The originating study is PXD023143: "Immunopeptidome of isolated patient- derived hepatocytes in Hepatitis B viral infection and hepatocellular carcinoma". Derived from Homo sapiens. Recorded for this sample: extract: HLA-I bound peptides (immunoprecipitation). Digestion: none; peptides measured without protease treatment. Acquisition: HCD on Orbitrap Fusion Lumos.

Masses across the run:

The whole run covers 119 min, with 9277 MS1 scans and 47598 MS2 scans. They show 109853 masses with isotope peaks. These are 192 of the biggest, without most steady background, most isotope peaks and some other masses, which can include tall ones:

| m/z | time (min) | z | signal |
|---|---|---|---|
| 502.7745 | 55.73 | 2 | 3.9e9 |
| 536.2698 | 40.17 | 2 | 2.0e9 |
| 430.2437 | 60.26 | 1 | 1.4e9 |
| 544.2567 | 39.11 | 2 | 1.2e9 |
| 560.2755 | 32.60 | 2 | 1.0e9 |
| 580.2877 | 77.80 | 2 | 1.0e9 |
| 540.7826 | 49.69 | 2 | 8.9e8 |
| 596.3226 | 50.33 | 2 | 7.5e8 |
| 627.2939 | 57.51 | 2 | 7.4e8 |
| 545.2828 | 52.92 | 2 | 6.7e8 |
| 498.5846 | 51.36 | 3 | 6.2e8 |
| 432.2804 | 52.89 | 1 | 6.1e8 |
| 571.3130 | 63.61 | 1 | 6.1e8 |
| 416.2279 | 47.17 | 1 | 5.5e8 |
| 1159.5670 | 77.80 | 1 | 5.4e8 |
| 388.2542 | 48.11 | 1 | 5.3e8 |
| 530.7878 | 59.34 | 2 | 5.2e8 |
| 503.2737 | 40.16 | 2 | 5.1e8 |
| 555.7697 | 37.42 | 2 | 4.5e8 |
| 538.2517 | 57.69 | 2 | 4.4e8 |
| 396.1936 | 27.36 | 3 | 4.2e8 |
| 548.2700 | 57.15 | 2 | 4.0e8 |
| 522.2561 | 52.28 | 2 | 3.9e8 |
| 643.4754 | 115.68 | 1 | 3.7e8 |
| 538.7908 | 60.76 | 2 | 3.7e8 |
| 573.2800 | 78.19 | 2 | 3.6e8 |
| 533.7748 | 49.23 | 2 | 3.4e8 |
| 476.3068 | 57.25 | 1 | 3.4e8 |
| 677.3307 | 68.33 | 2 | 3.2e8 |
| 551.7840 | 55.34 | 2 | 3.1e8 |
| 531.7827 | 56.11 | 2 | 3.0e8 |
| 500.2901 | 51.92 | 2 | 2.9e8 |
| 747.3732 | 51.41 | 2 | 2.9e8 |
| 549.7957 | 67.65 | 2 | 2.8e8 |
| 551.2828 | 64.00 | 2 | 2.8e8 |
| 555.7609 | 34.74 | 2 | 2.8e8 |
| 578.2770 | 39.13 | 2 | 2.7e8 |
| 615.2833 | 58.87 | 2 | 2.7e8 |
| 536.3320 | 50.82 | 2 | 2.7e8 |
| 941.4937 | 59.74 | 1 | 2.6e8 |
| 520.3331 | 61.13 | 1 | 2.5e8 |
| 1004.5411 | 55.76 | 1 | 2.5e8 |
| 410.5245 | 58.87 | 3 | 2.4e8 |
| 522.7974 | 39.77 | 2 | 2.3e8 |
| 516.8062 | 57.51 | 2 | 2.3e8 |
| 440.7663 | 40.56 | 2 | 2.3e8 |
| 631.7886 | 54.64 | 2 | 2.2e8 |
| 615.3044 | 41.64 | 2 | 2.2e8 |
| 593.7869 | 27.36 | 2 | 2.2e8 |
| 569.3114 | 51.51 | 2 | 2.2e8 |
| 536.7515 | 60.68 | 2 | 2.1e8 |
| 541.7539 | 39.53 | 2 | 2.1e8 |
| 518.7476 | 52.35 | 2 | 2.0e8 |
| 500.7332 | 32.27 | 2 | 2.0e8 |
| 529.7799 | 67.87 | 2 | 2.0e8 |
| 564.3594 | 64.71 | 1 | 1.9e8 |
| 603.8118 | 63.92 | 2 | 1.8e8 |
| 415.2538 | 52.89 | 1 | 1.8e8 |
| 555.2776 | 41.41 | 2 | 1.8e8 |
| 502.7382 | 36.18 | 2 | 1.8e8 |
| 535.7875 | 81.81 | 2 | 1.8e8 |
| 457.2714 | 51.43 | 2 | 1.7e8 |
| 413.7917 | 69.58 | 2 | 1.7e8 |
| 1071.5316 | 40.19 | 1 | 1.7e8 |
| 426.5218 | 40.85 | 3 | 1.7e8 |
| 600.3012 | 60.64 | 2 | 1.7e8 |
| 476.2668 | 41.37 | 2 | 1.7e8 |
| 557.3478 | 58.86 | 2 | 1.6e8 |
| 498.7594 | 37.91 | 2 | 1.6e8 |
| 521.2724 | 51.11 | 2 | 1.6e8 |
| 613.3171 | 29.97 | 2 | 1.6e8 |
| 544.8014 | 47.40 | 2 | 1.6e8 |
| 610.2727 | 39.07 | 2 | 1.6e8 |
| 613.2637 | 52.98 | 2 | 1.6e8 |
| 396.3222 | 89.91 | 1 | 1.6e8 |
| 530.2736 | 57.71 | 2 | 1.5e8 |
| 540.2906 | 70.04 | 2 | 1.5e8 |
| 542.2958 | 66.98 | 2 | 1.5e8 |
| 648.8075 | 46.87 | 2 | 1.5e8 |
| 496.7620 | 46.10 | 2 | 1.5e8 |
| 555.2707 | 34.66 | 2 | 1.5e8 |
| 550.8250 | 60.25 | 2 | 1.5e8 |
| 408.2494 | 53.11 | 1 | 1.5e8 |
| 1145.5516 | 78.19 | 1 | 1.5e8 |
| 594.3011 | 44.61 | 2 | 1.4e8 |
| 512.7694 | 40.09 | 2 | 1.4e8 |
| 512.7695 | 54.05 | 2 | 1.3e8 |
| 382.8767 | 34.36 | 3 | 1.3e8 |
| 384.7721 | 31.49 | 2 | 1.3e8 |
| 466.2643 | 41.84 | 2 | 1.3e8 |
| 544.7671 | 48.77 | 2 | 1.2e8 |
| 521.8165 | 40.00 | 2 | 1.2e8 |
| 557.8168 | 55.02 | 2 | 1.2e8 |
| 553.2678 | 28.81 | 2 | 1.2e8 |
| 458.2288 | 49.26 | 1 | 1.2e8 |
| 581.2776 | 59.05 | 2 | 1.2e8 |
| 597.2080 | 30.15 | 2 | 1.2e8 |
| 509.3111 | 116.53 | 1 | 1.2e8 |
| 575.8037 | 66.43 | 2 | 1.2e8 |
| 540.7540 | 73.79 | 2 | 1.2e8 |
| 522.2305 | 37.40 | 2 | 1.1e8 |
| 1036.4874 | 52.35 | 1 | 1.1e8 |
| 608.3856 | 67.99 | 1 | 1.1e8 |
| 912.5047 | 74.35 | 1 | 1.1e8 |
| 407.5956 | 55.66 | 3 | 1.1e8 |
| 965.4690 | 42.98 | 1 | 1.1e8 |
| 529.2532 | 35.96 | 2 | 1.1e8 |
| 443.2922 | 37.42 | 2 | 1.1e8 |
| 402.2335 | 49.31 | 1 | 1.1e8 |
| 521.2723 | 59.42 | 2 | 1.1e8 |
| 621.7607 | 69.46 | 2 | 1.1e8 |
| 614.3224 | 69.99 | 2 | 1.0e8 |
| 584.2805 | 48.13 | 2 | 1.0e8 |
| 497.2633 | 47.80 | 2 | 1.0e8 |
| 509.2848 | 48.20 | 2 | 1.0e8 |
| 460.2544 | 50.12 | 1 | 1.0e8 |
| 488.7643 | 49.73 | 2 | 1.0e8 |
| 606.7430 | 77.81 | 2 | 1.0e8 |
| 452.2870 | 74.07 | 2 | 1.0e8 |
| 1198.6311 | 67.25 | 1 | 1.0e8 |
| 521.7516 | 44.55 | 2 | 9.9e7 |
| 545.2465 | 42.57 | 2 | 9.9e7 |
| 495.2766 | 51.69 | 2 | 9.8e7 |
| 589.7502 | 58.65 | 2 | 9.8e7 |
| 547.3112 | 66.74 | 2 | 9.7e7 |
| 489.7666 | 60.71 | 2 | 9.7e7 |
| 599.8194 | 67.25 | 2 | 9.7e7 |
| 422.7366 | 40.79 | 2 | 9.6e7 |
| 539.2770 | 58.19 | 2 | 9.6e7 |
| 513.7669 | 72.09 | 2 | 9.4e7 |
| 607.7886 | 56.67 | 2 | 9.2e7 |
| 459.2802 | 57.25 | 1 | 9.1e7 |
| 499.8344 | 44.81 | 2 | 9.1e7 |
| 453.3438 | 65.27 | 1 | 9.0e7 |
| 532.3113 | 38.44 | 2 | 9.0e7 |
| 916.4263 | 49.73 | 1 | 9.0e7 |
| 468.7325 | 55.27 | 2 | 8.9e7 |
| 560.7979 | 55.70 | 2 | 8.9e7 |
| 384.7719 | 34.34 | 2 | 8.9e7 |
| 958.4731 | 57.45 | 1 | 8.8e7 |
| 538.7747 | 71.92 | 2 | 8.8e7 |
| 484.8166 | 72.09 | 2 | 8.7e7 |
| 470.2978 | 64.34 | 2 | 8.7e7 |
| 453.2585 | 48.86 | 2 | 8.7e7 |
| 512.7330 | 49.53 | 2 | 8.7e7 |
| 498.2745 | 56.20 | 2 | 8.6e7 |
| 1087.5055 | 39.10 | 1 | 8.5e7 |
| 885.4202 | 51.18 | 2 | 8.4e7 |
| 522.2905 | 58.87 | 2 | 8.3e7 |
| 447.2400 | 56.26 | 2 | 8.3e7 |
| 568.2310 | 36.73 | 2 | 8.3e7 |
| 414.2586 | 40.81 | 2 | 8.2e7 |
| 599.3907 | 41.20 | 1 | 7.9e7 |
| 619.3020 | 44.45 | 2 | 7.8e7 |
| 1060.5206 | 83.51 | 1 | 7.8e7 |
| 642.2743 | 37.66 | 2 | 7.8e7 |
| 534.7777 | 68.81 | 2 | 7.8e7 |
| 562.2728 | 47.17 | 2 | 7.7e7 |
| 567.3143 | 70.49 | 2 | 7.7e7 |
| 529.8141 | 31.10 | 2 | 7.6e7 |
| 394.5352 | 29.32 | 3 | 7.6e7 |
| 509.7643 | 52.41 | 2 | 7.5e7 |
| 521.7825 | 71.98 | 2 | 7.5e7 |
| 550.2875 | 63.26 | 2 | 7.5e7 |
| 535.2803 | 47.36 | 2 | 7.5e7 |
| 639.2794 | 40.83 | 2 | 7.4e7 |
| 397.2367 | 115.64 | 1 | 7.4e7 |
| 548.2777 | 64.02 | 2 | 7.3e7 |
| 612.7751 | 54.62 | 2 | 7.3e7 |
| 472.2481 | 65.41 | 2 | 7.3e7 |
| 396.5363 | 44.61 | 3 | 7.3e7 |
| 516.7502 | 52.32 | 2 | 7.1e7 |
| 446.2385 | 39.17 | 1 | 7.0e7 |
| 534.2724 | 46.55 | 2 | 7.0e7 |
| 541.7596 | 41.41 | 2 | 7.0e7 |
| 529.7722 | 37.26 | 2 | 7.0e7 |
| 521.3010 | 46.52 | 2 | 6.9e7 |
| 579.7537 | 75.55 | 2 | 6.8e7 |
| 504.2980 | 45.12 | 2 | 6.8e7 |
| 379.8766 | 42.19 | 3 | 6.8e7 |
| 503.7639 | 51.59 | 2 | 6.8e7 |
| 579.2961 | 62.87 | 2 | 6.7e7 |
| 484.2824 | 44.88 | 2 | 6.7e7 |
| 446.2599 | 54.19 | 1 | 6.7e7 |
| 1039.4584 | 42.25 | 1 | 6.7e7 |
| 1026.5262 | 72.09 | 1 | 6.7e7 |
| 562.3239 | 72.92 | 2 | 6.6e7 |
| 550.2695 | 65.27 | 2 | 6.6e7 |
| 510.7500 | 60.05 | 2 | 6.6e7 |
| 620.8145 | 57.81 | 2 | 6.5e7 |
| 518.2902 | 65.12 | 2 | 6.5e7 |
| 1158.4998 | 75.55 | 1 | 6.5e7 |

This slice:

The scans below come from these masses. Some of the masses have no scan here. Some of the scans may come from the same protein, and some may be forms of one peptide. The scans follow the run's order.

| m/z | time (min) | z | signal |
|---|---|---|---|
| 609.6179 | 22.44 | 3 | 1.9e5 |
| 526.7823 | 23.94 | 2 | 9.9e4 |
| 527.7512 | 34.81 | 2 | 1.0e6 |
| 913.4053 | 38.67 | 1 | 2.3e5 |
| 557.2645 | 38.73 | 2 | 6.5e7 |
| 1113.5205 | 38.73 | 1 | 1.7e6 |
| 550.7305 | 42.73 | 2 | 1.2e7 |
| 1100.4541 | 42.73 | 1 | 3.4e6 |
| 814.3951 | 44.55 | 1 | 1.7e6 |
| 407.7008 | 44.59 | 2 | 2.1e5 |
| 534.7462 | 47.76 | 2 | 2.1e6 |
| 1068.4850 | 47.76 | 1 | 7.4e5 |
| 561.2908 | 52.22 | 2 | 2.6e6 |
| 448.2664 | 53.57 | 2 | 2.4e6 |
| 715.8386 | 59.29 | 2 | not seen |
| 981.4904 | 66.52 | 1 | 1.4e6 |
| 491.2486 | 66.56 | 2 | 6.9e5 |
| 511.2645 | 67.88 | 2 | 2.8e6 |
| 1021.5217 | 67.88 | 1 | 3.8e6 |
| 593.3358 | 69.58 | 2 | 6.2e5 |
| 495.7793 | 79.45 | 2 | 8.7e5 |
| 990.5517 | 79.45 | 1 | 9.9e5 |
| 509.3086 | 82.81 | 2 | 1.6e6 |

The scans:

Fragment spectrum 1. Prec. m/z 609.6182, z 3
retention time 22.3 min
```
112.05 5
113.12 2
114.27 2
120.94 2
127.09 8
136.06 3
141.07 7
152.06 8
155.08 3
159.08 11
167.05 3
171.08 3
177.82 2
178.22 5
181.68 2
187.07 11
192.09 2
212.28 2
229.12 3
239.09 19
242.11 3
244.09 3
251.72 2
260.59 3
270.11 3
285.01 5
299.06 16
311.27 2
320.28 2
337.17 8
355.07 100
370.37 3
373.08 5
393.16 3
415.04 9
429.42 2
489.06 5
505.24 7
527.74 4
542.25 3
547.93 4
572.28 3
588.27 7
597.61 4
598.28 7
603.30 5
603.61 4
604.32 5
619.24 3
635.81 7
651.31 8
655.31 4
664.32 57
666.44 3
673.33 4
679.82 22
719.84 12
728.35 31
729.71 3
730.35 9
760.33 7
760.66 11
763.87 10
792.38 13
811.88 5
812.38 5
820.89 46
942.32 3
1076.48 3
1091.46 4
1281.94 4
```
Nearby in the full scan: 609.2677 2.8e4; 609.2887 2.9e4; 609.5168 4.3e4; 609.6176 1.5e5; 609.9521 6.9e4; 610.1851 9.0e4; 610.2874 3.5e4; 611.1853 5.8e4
Candidate peptides: none found

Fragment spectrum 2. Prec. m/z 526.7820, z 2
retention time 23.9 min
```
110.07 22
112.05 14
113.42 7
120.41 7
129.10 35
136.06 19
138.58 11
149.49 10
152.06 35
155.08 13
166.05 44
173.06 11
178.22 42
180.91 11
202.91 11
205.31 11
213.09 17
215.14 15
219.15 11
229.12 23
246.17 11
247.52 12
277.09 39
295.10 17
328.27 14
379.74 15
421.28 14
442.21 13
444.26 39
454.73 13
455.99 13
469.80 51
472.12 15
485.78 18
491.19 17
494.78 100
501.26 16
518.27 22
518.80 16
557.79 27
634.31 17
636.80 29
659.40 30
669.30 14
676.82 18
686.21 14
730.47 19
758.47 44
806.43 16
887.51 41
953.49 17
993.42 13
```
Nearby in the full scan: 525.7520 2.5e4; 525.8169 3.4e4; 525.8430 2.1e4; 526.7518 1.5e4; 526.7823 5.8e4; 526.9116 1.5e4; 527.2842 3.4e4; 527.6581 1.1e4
Candidate peptides:
1. VFRQKVEM[Oxidation], good, 90%
Peak identities: 166.05 is y1, 295.10 is y2, 806.43 is y6, 953.49 is y7, 659.40 is b5, 758.47 is b6, 379.74 is b6^2, 887.51 is b7, 444.26 is b7^2, 277.09 is y2-H2O, 219.15 is a2, 730.47 is a6, 494.78 is precursor-CH4SO^2, 518.27 is precursor-NH3^2

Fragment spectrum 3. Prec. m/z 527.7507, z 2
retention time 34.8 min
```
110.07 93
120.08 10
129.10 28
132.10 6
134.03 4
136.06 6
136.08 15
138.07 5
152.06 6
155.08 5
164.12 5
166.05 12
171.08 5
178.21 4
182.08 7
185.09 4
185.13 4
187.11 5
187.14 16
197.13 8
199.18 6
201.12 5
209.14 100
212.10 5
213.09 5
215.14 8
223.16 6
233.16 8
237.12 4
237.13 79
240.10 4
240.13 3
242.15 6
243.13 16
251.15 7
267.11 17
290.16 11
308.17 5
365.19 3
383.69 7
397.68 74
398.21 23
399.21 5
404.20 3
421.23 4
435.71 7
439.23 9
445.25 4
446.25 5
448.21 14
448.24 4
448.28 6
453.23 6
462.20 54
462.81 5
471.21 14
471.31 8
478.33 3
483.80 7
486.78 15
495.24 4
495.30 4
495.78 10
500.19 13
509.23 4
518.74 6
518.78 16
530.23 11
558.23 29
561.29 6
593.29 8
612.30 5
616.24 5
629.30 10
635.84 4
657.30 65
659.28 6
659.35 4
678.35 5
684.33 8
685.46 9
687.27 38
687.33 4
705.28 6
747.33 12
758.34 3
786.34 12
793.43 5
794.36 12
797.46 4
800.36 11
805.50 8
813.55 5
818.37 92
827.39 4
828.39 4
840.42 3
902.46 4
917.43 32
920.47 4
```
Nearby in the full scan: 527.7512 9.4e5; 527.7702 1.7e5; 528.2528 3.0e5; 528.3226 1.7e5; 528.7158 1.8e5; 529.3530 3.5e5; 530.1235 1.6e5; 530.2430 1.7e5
Candidate peptides:
1. HVAGYEHEL, firm, 99%
Peak identities: 132.10 is y1, 747.33 is y6, 818.37 is y7, 917.43 is y8, 237.13 is b2, 308.17 is b3, 365.19 is b4, 657.30 is b6, 794.36 is b7, 397.68 is b7^2, 462.20 is b8^2, 243.13 is y2-H2O, 509.23 is y4-H2O, 800.36 is y7-H2O, 290.16 is b3-H2O, 209.14 is a2, 629.30 is a6, 518.74 is precursor-H2O^2, 267.11 is int EH, 110.07 is Imm-H, 136.08 is Imm-Y

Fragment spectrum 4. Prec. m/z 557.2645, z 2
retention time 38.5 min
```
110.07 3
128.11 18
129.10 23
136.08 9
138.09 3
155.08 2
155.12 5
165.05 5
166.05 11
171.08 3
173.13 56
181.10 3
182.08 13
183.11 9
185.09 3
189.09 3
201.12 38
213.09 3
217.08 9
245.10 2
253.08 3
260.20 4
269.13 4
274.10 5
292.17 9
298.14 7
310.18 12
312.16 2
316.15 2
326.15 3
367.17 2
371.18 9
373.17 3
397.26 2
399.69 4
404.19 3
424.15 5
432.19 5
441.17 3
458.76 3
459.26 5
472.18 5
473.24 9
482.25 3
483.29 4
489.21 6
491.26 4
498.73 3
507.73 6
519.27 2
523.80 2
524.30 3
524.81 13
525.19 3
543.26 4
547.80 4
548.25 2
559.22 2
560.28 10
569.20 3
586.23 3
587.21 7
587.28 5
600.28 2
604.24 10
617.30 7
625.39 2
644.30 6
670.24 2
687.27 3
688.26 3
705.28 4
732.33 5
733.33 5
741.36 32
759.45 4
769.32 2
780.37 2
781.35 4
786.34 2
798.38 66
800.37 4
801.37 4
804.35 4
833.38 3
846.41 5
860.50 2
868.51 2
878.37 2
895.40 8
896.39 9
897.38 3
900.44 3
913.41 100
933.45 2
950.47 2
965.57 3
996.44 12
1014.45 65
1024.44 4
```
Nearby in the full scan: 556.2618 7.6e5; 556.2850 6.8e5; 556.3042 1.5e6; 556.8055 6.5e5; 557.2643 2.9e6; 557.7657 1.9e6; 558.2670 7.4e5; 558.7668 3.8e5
Candidate peptides:
1. VTDGPGNYKY, firm, 99%
Peak identities: 182.08 is y1, 310.18 is y2, 473.24 is y3, 587.28 is y4, 644.30 is y5, 741.36 is y6, 371.18 is y6^2, 798.38 is y7, 399.69 is y7^2, 913.41 is y8, 1014.45 is y9, 507.73 is y9^2, 201.12 is b2, 316.15 is b3, 373.17 is b4, 804.35 is b8, 292.17 is y2-H2O, 781.35 is y7-NH3, 895.40 is y8-H2O, 896.39 is y8-NH3, 996.44 is y9-H2O, 498.73 is y9-H2O^2, 183.11 is b2-H2O, 298.14 is b3-H2O, 786.34 is b8-H2O, 173.13 is a2, 155.08 is int GP, 189.09 is int TD-CO, 217.08 is int TD, 269.13 is int PGN, 274.10 is int TDG, 326.15 is int GPGN, 432.19 is int PGNY, 560.28 is int PGNYK, 136.08 is Imm-Y

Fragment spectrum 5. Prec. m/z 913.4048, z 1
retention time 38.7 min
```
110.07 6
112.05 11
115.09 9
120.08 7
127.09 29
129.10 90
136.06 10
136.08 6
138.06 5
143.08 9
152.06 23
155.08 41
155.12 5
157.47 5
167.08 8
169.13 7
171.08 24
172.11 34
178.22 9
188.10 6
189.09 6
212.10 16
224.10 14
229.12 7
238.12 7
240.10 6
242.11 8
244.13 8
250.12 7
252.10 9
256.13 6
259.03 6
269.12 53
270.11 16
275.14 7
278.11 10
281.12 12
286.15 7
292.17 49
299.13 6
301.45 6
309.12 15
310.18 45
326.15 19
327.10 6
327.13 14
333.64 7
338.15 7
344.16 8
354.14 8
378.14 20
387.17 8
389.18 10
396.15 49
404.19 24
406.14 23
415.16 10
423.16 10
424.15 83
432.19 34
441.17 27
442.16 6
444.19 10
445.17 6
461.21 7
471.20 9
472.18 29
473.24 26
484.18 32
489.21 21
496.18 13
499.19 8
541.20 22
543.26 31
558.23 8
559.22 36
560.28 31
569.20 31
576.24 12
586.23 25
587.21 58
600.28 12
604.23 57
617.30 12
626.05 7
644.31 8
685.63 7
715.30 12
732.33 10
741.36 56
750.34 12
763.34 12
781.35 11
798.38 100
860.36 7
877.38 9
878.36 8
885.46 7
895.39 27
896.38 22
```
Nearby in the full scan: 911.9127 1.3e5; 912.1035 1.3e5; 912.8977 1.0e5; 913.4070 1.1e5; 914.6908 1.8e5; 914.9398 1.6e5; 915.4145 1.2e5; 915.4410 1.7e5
Compared with scan 4, the neutral mass is about 200.12 Da lighter. Recurring here: scan 4's y2, y3, y5, y6 and y7. Moved by the same mass: scan 4's b8 to 604.23 (b6 here).
Candidate peptides:
1. DGPGNYKY, firm, 99%
Peak identities: 310.18 is y2, 473.24 is y3, 644.31 is y5, 741.36 is y6, 798.38 is y7, 270.11 is b3, 327.13 is b4, 441.17 is b5, 604.23 is b6, 732.33 is b7, 292.17 is y2-H2O, 781.35 is y7-NH3, 309.12 is b4-H2O, 423.16 is b5-H2O, 424.15 is b5-NH3, 586.23 is b6-H2O, 587.21 is b6-NH3, 715.30 is b7-NH3, 242.11 is a3, 299.13 is a4, 576.24 is a6, 895.39 is precursor-H2O, 896.38 is precursor-NH3, 212.10 is int GPG, 269.12 is int PGN, 326.15 is int GPGN, 432.19 is int PGNY, 560.28 is int PGNYK, 136.08 is Imm-Y

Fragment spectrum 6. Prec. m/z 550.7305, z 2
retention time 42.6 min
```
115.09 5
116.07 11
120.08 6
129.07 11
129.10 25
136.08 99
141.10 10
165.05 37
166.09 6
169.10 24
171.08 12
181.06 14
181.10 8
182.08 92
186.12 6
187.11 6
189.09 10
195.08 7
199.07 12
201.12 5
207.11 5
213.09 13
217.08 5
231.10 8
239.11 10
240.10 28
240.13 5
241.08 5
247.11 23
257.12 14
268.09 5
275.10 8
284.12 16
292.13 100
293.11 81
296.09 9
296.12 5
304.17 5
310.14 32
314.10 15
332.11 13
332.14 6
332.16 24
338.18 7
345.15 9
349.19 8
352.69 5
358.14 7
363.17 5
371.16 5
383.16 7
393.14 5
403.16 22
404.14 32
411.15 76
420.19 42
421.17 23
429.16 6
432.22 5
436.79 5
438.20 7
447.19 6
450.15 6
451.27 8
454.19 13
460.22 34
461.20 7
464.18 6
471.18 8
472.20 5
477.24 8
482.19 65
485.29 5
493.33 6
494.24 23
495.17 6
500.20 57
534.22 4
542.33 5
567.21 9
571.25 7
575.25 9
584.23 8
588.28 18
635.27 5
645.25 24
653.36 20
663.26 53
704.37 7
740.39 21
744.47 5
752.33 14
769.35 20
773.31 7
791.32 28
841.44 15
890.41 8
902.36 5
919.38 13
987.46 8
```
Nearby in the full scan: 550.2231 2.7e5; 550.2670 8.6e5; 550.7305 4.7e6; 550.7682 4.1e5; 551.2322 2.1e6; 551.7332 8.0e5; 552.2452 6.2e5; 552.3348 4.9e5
Candidate peptides:
1. ESDPAYQQY, firm, 99%
Peak identities: 182.08 is y1, 310.14 is y2, 438.20 is y3, 769.35 is y6, 217.08 is b2, 332.11 is b3, 429.16 is b4, 500.20 is b5, 663.26 is b6, 791.32 is b7, 919.38 is b8, 292.13 is y2-H2O, 293.11 is y2-NH3, 420.19 is y3-H2O, 421.17 is y3-NH3, 584.23 is y4-NH3, 752.33 is y6-NH3, 199.07 is b2-H2O, 314.10 is b3-H2O, 411.15 is b4-H2O, 482.19 is b5-H2O, 645.25 is b6-H2O, 773.31 is b7-H2O, 902.36 is b8-NH3, 189.09 is a2, 472.20 is a5, 635.27 is a6, 141.10 is int PA-CO, 169.10 is int PA, 213.09 is int DP, 257.12 is int QQ, 284.12 is int DPA, 332.16 is int PAY, 363.17 is int AYQ, 371.16 is int SDPA, 447.19 is int DPAY, 460.22 is int PAYQ, 588.28 is int PAYQQ, 136.08 is Imm-Y

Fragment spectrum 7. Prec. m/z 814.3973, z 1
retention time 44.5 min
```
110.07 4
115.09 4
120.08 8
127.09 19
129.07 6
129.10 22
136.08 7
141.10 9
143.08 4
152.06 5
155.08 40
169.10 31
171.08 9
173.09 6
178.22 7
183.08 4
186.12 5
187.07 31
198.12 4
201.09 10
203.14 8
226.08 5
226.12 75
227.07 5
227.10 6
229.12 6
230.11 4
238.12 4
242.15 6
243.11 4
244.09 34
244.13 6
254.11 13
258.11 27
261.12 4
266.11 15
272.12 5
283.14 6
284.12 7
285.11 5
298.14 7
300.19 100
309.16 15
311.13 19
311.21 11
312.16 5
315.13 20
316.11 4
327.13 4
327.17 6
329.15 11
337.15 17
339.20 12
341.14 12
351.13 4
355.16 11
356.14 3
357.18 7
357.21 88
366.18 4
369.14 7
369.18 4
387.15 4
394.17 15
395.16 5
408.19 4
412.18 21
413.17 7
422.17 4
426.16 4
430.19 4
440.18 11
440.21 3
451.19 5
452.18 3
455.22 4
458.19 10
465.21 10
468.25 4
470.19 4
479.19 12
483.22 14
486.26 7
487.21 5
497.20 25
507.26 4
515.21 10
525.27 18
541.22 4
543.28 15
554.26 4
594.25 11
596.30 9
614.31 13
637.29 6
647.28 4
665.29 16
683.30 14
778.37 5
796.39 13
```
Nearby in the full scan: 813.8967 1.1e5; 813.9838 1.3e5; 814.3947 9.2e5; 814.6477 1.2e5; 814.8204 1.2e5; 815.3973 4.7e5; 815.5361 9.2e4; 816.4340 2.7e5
Candidate peptides:
1. EAAGEGPAL, firm, 99%
Peak identities: 203.14 is y2, 300.19 is y3, 357.21 is y4, 486.26 is y5, 543.28 is y6, 614.31 is y7, 201.09 is b2, 272.12 is b3, 329.15 is b4, 458.19 is b5, 515.21 is b6, 683.30 is b8, 339.20 is y4-H2O, 468.25 is y5-H2O, 525.27 is y6-H2O, 596.30 is y7-H2O, 311.13 is b4-H2O, 440.18 is b5-H2O, 497.20 is b6-H2O, 594.25 is b7-H2O, 665.29 is b8-H2O, 173.09 is a2, 244.13 is a3, 430.19 is a5, 487.21 is a6, 796.39 is precursor-H2O, 226.08 is int GEG-H2O, 226.12 is int GPA, 244.09 is int GEG, 258.11 is int AGE, 266.11 is int EGP-H2O, 284.12 is int EGP, 315.13 is int AGEG, 341.14 is int GEGP, 355.16 is int EGPA

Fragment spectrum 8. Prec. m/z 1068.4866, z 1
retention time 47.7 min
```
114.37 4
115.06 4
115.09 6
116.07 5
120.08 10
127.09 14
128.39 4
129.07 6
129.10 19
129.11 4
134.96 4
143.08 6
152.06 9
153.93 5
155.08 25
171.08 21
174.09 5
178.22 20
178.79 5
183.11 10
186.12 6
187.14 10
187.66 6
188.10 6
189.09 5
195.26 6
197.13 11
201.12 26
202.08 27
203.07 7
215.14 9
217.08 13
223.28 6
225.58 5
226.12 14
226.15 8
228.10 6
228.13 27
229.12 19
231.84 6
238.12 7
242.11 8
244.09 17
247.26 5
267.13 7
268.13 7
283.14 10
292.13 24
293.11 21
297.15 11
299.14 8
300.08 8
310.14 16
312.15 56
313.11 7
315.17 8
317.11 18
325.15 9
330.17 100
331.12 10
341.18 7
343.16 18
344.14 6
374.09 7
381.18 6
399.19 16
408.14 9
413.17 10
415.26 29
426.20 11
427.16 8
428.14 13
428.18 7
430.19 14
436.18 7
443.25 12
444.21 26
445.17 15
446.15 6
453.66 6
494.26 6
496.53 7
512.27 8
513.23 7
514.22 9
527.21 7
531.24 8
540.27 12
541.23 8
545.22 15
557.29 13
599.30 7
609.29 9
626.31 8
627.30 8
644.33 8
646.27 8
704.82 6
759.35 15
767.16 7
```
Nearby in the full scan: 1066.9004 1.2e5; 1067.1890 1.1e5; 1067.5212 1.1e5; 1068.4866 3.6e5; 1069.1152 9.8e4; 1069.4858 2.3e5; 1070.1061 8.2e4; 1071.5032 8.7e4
Candidate peptides:
1. ITDLNSDQY, firm, 99%
Peak identities: 310.14 is y2, 215.14 is b2, 330.17 is b3, 443.25 is b4, 557.29 is b5, 644.33 is b6, 759.35 is b7, 292.13 is y2-H2O, 540.27 is b5-NH3, 626.31 is b6-H2O, 627.30 is b6-NH3, 187.14 is a2, 415.26 is a4

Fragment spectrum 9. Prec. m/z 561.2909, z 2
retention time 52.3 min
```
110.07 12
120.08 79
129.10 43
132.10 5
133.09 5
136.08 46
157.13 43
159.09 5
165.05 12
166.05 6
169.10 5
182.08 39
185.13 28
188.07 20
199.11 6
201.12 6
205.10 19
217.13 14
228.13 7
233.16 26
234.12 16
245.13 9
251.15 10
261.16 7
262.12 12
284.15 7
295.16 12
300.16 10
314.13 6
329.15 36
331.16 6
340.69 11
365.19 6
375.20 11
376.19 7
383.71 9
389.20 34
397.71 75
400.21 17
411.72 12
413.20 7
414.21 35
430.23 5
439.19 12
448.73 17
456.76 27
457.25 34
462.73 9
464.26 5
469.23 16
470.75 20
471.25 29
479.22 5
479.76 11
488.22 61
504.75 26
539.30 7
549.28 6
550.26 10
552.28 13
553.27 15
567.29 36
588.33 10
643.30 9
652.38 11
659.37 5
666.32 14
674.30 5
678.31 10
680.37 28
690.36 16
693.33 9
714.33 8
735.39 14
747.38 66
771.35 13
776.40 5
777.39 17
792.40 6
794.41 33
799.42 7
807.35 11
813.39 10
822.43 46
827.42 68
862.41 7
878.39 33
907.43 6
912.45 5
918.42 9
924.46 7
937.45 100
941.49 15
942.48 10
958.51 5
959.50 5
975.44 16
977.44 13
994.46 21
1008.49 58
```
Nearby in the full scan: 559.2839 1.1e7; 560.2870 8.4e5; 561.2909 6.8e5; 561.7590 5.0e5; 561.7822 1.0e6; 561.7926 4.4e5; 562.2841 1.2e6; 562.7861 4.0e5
Candidate peptides:
1. LADSFRHLY, firm, 99%
Peak identities: 182.08 is y1, 295.16 is y2, 588.33 is y4, 735.39 is y5, 822.43 is y6, 411.72 is y6^2, 937.45 is y7, 469.23 is y7^2, 1008.49 is y8, 504.75 is y8^2, 185.13 is b2, 300.16 is b3, 690.36 is b6, 827.42 is b7, 414.21 is b7^2, 470.75 is b8^2, 157.13 is a2, 799.42 is a7, 110.07 is Imm-H, 120.08 is Imm-F, 136.08 is Imm-Y
Probable co-eluting peptide: KSDVHLNFY, charge 2, m/z 561.78; its peaks: 329.15 is y2, 331.16 is b3, 430.23 is b4, 567.29 is b5, 680.37 is b6, 693.33 is y5, 792.40 is y6, 794.41 is b7, 907.43 is y7, 941.49 is b8, 994.46 is y8

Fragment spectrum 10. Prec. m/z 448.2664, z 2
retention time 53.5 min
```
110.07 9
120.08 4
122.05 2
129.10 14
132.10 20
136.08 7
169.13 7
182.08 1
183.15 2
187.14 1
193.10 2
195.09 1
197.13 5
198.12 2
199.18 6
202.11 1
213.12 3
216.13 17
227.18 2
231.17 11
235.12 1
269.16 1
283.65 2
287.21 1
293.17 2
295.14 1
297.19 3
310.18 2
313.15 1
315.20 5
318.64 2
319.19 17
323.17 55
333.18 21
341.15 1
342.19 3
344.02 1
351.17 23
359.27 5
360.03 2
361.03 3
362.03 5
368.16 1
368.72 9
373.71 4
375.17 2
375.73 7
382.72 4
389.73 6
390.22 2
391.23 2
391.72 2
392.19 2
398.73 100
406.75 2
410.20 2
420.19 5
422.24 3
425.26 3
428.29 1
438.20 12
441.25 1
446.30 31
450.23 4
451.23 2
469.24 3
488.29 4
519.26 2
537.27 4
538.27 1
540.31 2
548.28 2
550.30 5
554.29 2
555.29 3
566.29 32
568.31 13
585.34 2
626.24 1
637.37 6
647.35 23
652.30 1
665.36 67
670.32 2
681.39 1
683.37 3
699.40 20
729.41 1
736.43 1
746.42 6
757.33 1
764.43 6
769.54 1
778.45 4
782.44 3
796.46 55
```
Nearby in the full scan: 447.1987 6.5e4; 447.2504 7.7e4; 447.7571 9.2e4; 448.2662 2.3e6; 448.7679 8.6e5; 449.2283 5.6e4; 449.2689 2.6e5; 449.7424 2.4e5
Candidate peptides:
1. KGTYSKVL, fair, 80%
Peak identities: 132.10 is y1, 231.17 is y2, 359.27 is y3, 446.30 is y4, 450.23 is b4, 537.27 is b5, 665.36 is b6, 333.18 is b6^2, 764.43 is b7, 382.72 is b7^2, 428.29 is y4-H2O, 269.16 is b3-H2O, 519.26 is b5-H2O, 647.35 is b6-H2O, 746.42 is b7-H2O, 373.71 is b7-H2O^2, 422.24 is a4, 637.37 is a6, 736.43 is a7, 297.19 is int SKV-H2O, 315.20 is int SKV, 136.08 is Imm-Y

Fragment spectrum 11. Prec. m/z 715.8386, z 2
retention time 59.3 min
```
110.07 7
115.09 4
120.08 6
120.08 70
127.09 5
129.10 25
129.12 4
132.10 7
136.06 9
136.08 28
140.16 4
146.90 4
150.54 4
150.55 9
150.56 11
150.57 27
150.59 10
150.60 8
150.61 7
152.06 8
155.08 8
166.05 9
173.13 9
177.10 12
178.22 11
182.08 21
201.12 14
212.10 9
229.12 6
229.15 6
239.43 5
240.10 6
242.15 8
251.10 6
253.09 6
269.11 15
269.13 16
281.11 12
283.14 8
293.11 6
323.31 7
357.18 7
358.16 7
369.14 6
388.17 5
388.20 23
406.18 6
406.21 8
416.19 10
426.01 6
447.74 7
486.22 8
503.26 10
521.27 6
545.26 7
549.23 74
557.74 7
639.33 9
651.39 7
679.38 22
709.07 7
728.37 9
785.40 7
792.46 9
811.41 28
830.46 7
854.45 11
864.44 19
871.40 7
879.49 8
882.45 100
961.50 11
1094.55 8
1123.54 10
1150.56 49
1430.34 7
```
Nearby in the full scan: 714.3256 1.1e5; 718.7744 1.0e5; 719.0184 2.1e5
Candidate peptides: no reliable match

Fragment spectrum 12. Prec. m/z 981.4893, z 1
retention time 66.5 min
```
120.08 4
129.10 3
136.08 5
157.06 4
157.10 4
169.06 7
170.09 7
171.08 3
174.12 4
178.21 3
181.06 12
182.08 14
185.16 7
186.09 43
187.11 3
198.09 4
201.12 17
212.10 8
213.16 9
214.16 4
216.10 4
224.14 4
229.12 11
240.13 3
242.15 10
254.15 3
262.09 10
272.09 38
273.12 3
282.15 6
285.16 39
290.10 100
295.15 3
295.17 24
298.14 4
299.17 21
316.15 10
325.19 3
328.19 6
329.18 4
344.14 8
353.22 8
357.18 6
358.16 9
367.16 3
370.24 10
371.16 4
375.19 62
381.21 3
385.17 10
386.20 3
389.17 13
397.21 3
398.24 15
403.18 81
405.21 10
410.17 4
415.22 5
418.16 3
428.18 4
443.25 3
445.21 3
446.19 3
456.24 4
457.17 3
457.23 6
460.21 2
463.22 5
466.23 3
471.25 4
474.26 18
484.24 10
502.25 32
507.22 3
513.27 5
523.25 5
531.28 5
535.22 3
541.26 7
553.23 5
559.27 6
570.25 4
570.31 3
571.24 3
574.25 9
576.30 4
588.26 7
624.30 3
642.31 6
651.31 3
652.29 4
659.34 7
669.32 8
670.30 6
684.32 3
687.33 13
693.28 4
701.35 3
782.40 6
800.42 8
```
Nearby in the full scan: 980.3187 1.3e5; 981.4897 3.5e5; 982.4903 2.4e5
Candidate peptides:
1. SSDIVGQLY, firm, 99%
Peak identities: 182.08 is y1, 295.17 is y2, 290.10 is b3, 403.18 is b4, 502.25 is b5, 559.27 is b6, 687.33 is b7, 800.42 is b8, 405.21 is y3-H2O, 463.22 is y4-NH3, 385.17 is b4-H2O, 484.24 is b5-H2O, 541.26 is b6-H2O, 669.32 is b7-H2O, 670.30 is b7-NH3, 782.40 is b8-H2O, 375.19 is a4, 474.26 is a5, 531.28 is a6, 659.34 is a7, 285.16 is int VGQ, 298.14 is int SDI-H2O, 299.17 is int GQL, 316.15 is int SDI, 328.19 is int DIV, 398.24 is int IVGQ, 415.22 is int SDIV, 136.08 is Imm-Y

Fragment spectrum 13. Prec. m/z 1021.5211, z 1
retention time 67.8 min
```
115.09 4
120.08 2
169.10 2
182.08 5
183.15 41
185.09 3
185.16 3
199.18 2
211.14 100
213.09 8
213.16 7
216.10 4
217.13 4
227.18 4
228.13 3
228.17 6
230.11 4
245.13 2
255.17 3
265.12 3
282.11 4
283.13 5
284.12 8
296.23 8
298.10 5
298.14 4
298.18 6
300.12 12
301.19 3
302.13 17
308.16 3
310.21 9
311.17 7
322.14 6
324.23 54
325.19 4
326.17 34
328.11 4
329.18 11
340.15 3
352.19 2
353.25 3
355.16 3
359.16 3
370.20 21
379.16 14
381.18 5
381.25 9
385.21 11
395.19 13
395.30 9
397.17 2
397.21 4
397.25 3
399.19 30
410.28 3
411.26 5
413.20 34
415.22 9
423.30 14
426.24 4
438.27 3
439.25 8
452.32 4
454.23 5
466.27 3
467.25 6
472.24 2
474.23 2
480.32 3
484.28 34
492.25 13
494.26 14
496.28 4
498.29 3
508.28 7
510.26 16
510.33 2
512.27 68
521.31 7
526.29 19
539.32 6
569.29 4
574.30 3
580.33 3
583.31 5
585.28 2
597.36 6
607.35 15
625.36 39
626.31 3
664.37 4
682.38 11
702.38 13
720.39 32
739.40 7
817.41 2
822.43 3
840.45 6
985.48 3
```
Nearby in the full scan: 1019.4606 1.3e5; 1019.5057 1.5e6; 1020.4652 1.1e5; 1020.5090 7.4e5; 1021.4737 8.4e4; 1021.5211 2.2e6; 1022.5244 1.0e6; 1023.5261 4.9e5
Candidate peptides:
1. VSDPLIGGTY, firm, 99%
Peak identities: 182.08 is y1, 283.13 is y2, 340.15 is y3, 397.17 is y4, 510.26 is y5, 720.39 is y7, 302.13 is b3, 399.19 is b4, 512.27 is b5, 625.36 is b6, 682.38 is b7, 739.40 is b8, 840.45 is b9, 265.12 is y2-H2O, 322.14 is y3-H2O, 379.16 is y4-H2O, 492.25 is y5-H2O, 702.38 is y7-H2O, 817.41 is y8-H2O, 494.26 is b5-H2O, 607.35 is b6-H2O, 664.37 is b7-H2O, 822.43 is b9-H2O, 484.28 is a5, 597.36 is a6, 216.10 is int GGT, 228.13 is int IGG, 282.11 is int SDP-H2O, 300.12 is int SDP, 324.23 is int PLI, 326.17 is int DPL, 329.18 is int IGGT, 381.25 is int PLIG, 413.20 is int SDPL, 438.27 is int PLIGG, 439.25 is int DPLI, 539.32 is int PLIGGT

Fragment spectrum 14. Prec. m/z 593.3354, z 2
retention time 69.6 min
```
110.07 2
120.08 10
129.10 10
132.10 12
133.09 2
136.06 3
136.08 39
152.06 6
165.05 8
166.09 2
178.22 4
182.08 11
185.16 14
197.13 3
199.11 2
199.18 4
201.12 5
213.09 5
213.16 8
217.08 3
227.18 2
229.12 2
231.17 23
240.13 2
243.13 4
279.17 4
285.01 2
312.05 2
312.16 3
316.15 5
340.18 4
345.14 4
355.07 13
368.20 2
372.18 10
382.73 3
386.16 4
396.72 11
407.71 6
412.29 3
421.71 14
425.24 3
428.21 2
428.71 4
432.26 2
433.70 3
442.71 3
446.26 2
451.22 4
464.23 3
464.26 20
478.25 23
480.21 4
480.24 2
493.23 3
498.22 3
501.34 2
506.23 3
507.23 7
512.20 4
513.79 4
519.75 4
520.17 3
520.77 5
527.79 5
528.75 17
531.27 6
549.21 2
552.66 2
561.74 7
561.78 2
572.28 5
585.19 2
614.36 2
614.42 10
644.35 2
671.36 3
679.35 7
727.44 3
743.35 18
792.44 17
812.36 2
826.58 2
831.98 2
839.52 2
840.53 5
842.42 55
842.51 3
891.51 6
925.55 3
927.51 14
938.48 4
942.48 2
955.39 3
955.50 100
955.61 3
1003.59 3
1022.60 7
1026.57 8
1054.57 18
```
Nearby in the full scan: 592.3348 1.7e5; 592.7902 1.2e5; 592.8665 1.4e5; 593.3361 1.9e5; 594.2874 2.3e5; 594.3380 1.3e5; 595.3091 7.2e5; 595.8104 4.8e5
Candidate peptides:
1. YPNRPDVLVL, firm, 99%
Peak identities: 132.10 is y1, 231.17 is y2, 925.55 is y8, 1022.60 is y9, 531.27 is b4, 743.35 is b6, 372.18 is b6^2, 842.42 is b7, 421.71 is b7^2, 955.50 is b8, 478.25 is b8^2, 1054.57 is b9, 527.79 is b9^2, 213.16 is y2-H2O, 938.48 is b8-NH3, 927.51 is a8, 1026.57 is a9, 213.09 is int PD, 312.16 is int PDV, 368.20 is int PNR, 425.24 is int PDVL, 679.35 is int PNRPDV, 136.08 is Imm-Y

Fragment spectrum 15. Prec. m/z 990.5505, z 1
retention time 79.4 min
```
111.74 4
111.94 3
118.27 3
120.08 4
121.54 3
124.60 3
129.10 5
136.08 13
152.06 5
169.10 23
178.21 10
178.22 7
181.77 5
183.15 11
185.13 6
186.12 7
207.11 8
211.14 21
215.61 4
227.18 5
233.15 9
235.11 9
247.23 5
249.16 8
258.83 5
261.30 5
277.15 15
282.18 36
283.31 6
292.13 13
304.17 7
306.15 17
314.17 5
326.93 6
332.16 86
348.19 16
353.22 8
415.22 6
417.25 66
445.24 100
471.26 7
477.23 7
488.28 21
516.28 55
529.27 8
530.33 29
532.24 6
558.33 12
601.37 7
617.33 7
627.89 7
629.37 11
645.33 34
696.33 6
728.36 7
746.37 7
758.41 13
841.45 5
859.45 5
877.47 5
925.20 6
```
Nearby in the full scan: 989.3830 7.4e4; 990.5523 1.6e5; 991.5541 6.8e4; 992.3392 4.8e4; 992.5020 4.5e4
Candidate peptides:
1. IPAYLAETL, firm, 99%
Peak identities: 233.15 is y2, 877.47 is y8, 211.14 is b2, 282.18 is b3, 445.24 is b4, 558.33 is b5, 629.37 is b6, 758.41 is b7, 859.45 is b8, 415.22 is y4-H2O, 841.45 is b8-H2O, 183.15 is a2, 417.25 is a4, 530.33 is a5, 601.37 is a6, 314.17 is int LAE, 332.16 is int PAY, 348.19 is int AYL, 477.23 is int YLAE, 516.28 is int PAYLA, 645.33 is int PAYLAE, 136.08 is Imm-Y

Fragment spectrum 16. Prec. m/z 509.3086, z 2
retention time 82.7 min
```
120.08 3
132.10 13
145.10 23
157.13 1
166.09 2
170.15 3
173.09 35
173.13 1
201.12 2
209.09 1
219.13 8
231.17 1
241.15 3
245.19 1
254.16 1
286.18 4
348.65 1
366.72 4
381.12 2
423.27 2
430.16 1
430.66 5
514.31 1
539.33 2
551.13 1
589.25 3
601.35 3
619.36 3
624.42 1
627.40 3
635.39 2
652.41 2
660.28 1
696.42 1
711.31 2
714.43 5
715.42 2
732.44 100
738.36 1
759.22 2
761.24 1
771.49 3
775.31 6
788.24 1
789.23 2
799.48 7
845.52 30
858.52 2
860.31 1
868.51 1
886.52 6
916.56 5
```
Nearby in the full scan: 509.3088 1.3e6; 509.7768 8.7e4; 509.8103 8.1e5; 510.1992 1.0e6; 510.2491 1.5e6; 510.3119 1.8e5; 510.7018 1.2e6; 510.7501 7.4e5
Candidate peptides:
1. TALPRIFSL, firm, 99%
Peak identities: 132.10 is y1, 219.13 is y2, 635.39 is y5, 732.44 is y6, 366.72 is y6^2, 845.52 is y7, 423.27 is y7^2, 916.56 is y8, 173.09 is b2, 286.18 is b3, 539.33 is b5, 652.41 is b6, 799.48 is b7, 886.52 is b8, 201.12 is y2-H2O, 714.43 is y6-H2O, 868.51 is b8-H2O, 145.10 is a2, 624.42 is a6, 771.49 is a7, 858.52 is a8, 254.16 is int PR, 514.31 is int PRIF, 601.35 is int PRIFS, 120.08 is Imm-F

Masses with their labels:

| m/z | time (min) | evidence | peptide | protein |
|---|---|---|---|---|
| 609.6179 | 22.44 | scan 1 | unknown | - |
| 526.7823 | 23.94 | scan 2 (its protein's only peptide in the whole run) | VFRQKVEM[Oxidation] | CMPK2 (rests on one peptide) |
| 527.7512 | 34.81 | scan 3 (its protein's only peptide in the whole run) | HVAGYEHEL | CEP164 (rests on one peptide) |
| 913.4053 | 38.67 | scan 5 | DGPGNYKY | ATRN |
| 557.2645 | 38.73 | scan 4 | VTDGPGNYKY | ATRN |
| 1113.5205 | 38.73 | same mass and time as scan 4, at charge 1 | VTDGPGNYKY | ATRN |
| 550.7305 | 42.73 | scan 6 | ESDPAYQQY | PDIA4 |
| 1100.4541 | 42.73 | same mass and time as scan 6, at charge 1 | ESDPAYQQY | PDIA4 |
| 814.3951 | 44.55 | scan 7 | EAAGEGPAL | APEX1 |
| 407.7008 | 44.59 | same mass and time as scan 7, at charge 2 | EAAGEGPAL | APEX1 |
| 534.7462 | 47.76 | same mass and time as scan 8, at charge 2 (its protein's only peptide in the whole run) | ITDLNSDQY | SAMD8 (rests on one peptide) |
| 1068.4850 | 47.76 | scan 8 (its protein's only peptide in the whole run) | ITDLNSDQY | SAMD8 (rests on one peptide) |
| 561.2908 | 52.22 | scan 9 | LADSFRHLY | APEX1 |
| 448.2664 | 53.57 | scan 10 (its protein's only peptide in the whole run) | KGTYSKVL (uncertain) | SYNJ1, if the peptide is right (rests on one peptide) |
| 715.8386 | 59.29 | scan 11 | unknown | - |
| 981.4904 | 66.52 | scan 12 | SSDIVGQLY | FYCO1 |
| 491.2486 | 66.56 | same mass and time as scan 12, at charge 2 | SSDIVGQLY | FYCO1 |
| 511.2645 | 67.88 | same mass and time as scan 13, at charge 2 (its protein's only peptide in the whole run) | VSDPLIGGTY | SLC33A1 (rests on one peptide) |
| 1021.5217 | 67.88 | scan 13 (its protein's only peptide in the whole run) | VSDPLIGGTY | SLC33A1 (rests on one peptide) |
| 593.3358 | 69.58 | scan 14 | YPNRPDVLVL | TAP1 |
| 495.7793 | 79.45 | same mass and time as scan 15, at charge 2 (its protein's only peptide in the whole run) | IPAYLAETL | ANXA5 (rests on one peptide) |
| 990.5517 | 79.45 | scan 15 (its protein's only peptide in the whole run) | IPAYLAETL | ANXA5 (rests on one peptide) |
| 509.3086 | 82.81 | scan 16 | TALPRIFSL | TAP1 |

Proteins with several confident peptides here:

- Scans 4 and 5: 2 peptides of Attractin (ATRN, O75882). These scans cover residues 145-154 of its 1429 residues.
- Scans 7 and 9: 2 peptides of DNA repair nuclease/redox regulator APEX1 (APEX1, P27695). These scans cover residues 36-44 and 249-257 of its 318 residues.
- Scans 14 and 16: 2 peptides of Antigen peptide transporter 1 (TAP1, Q03518). These scans cover residues 38-46 and 512-521 of its 748 residues.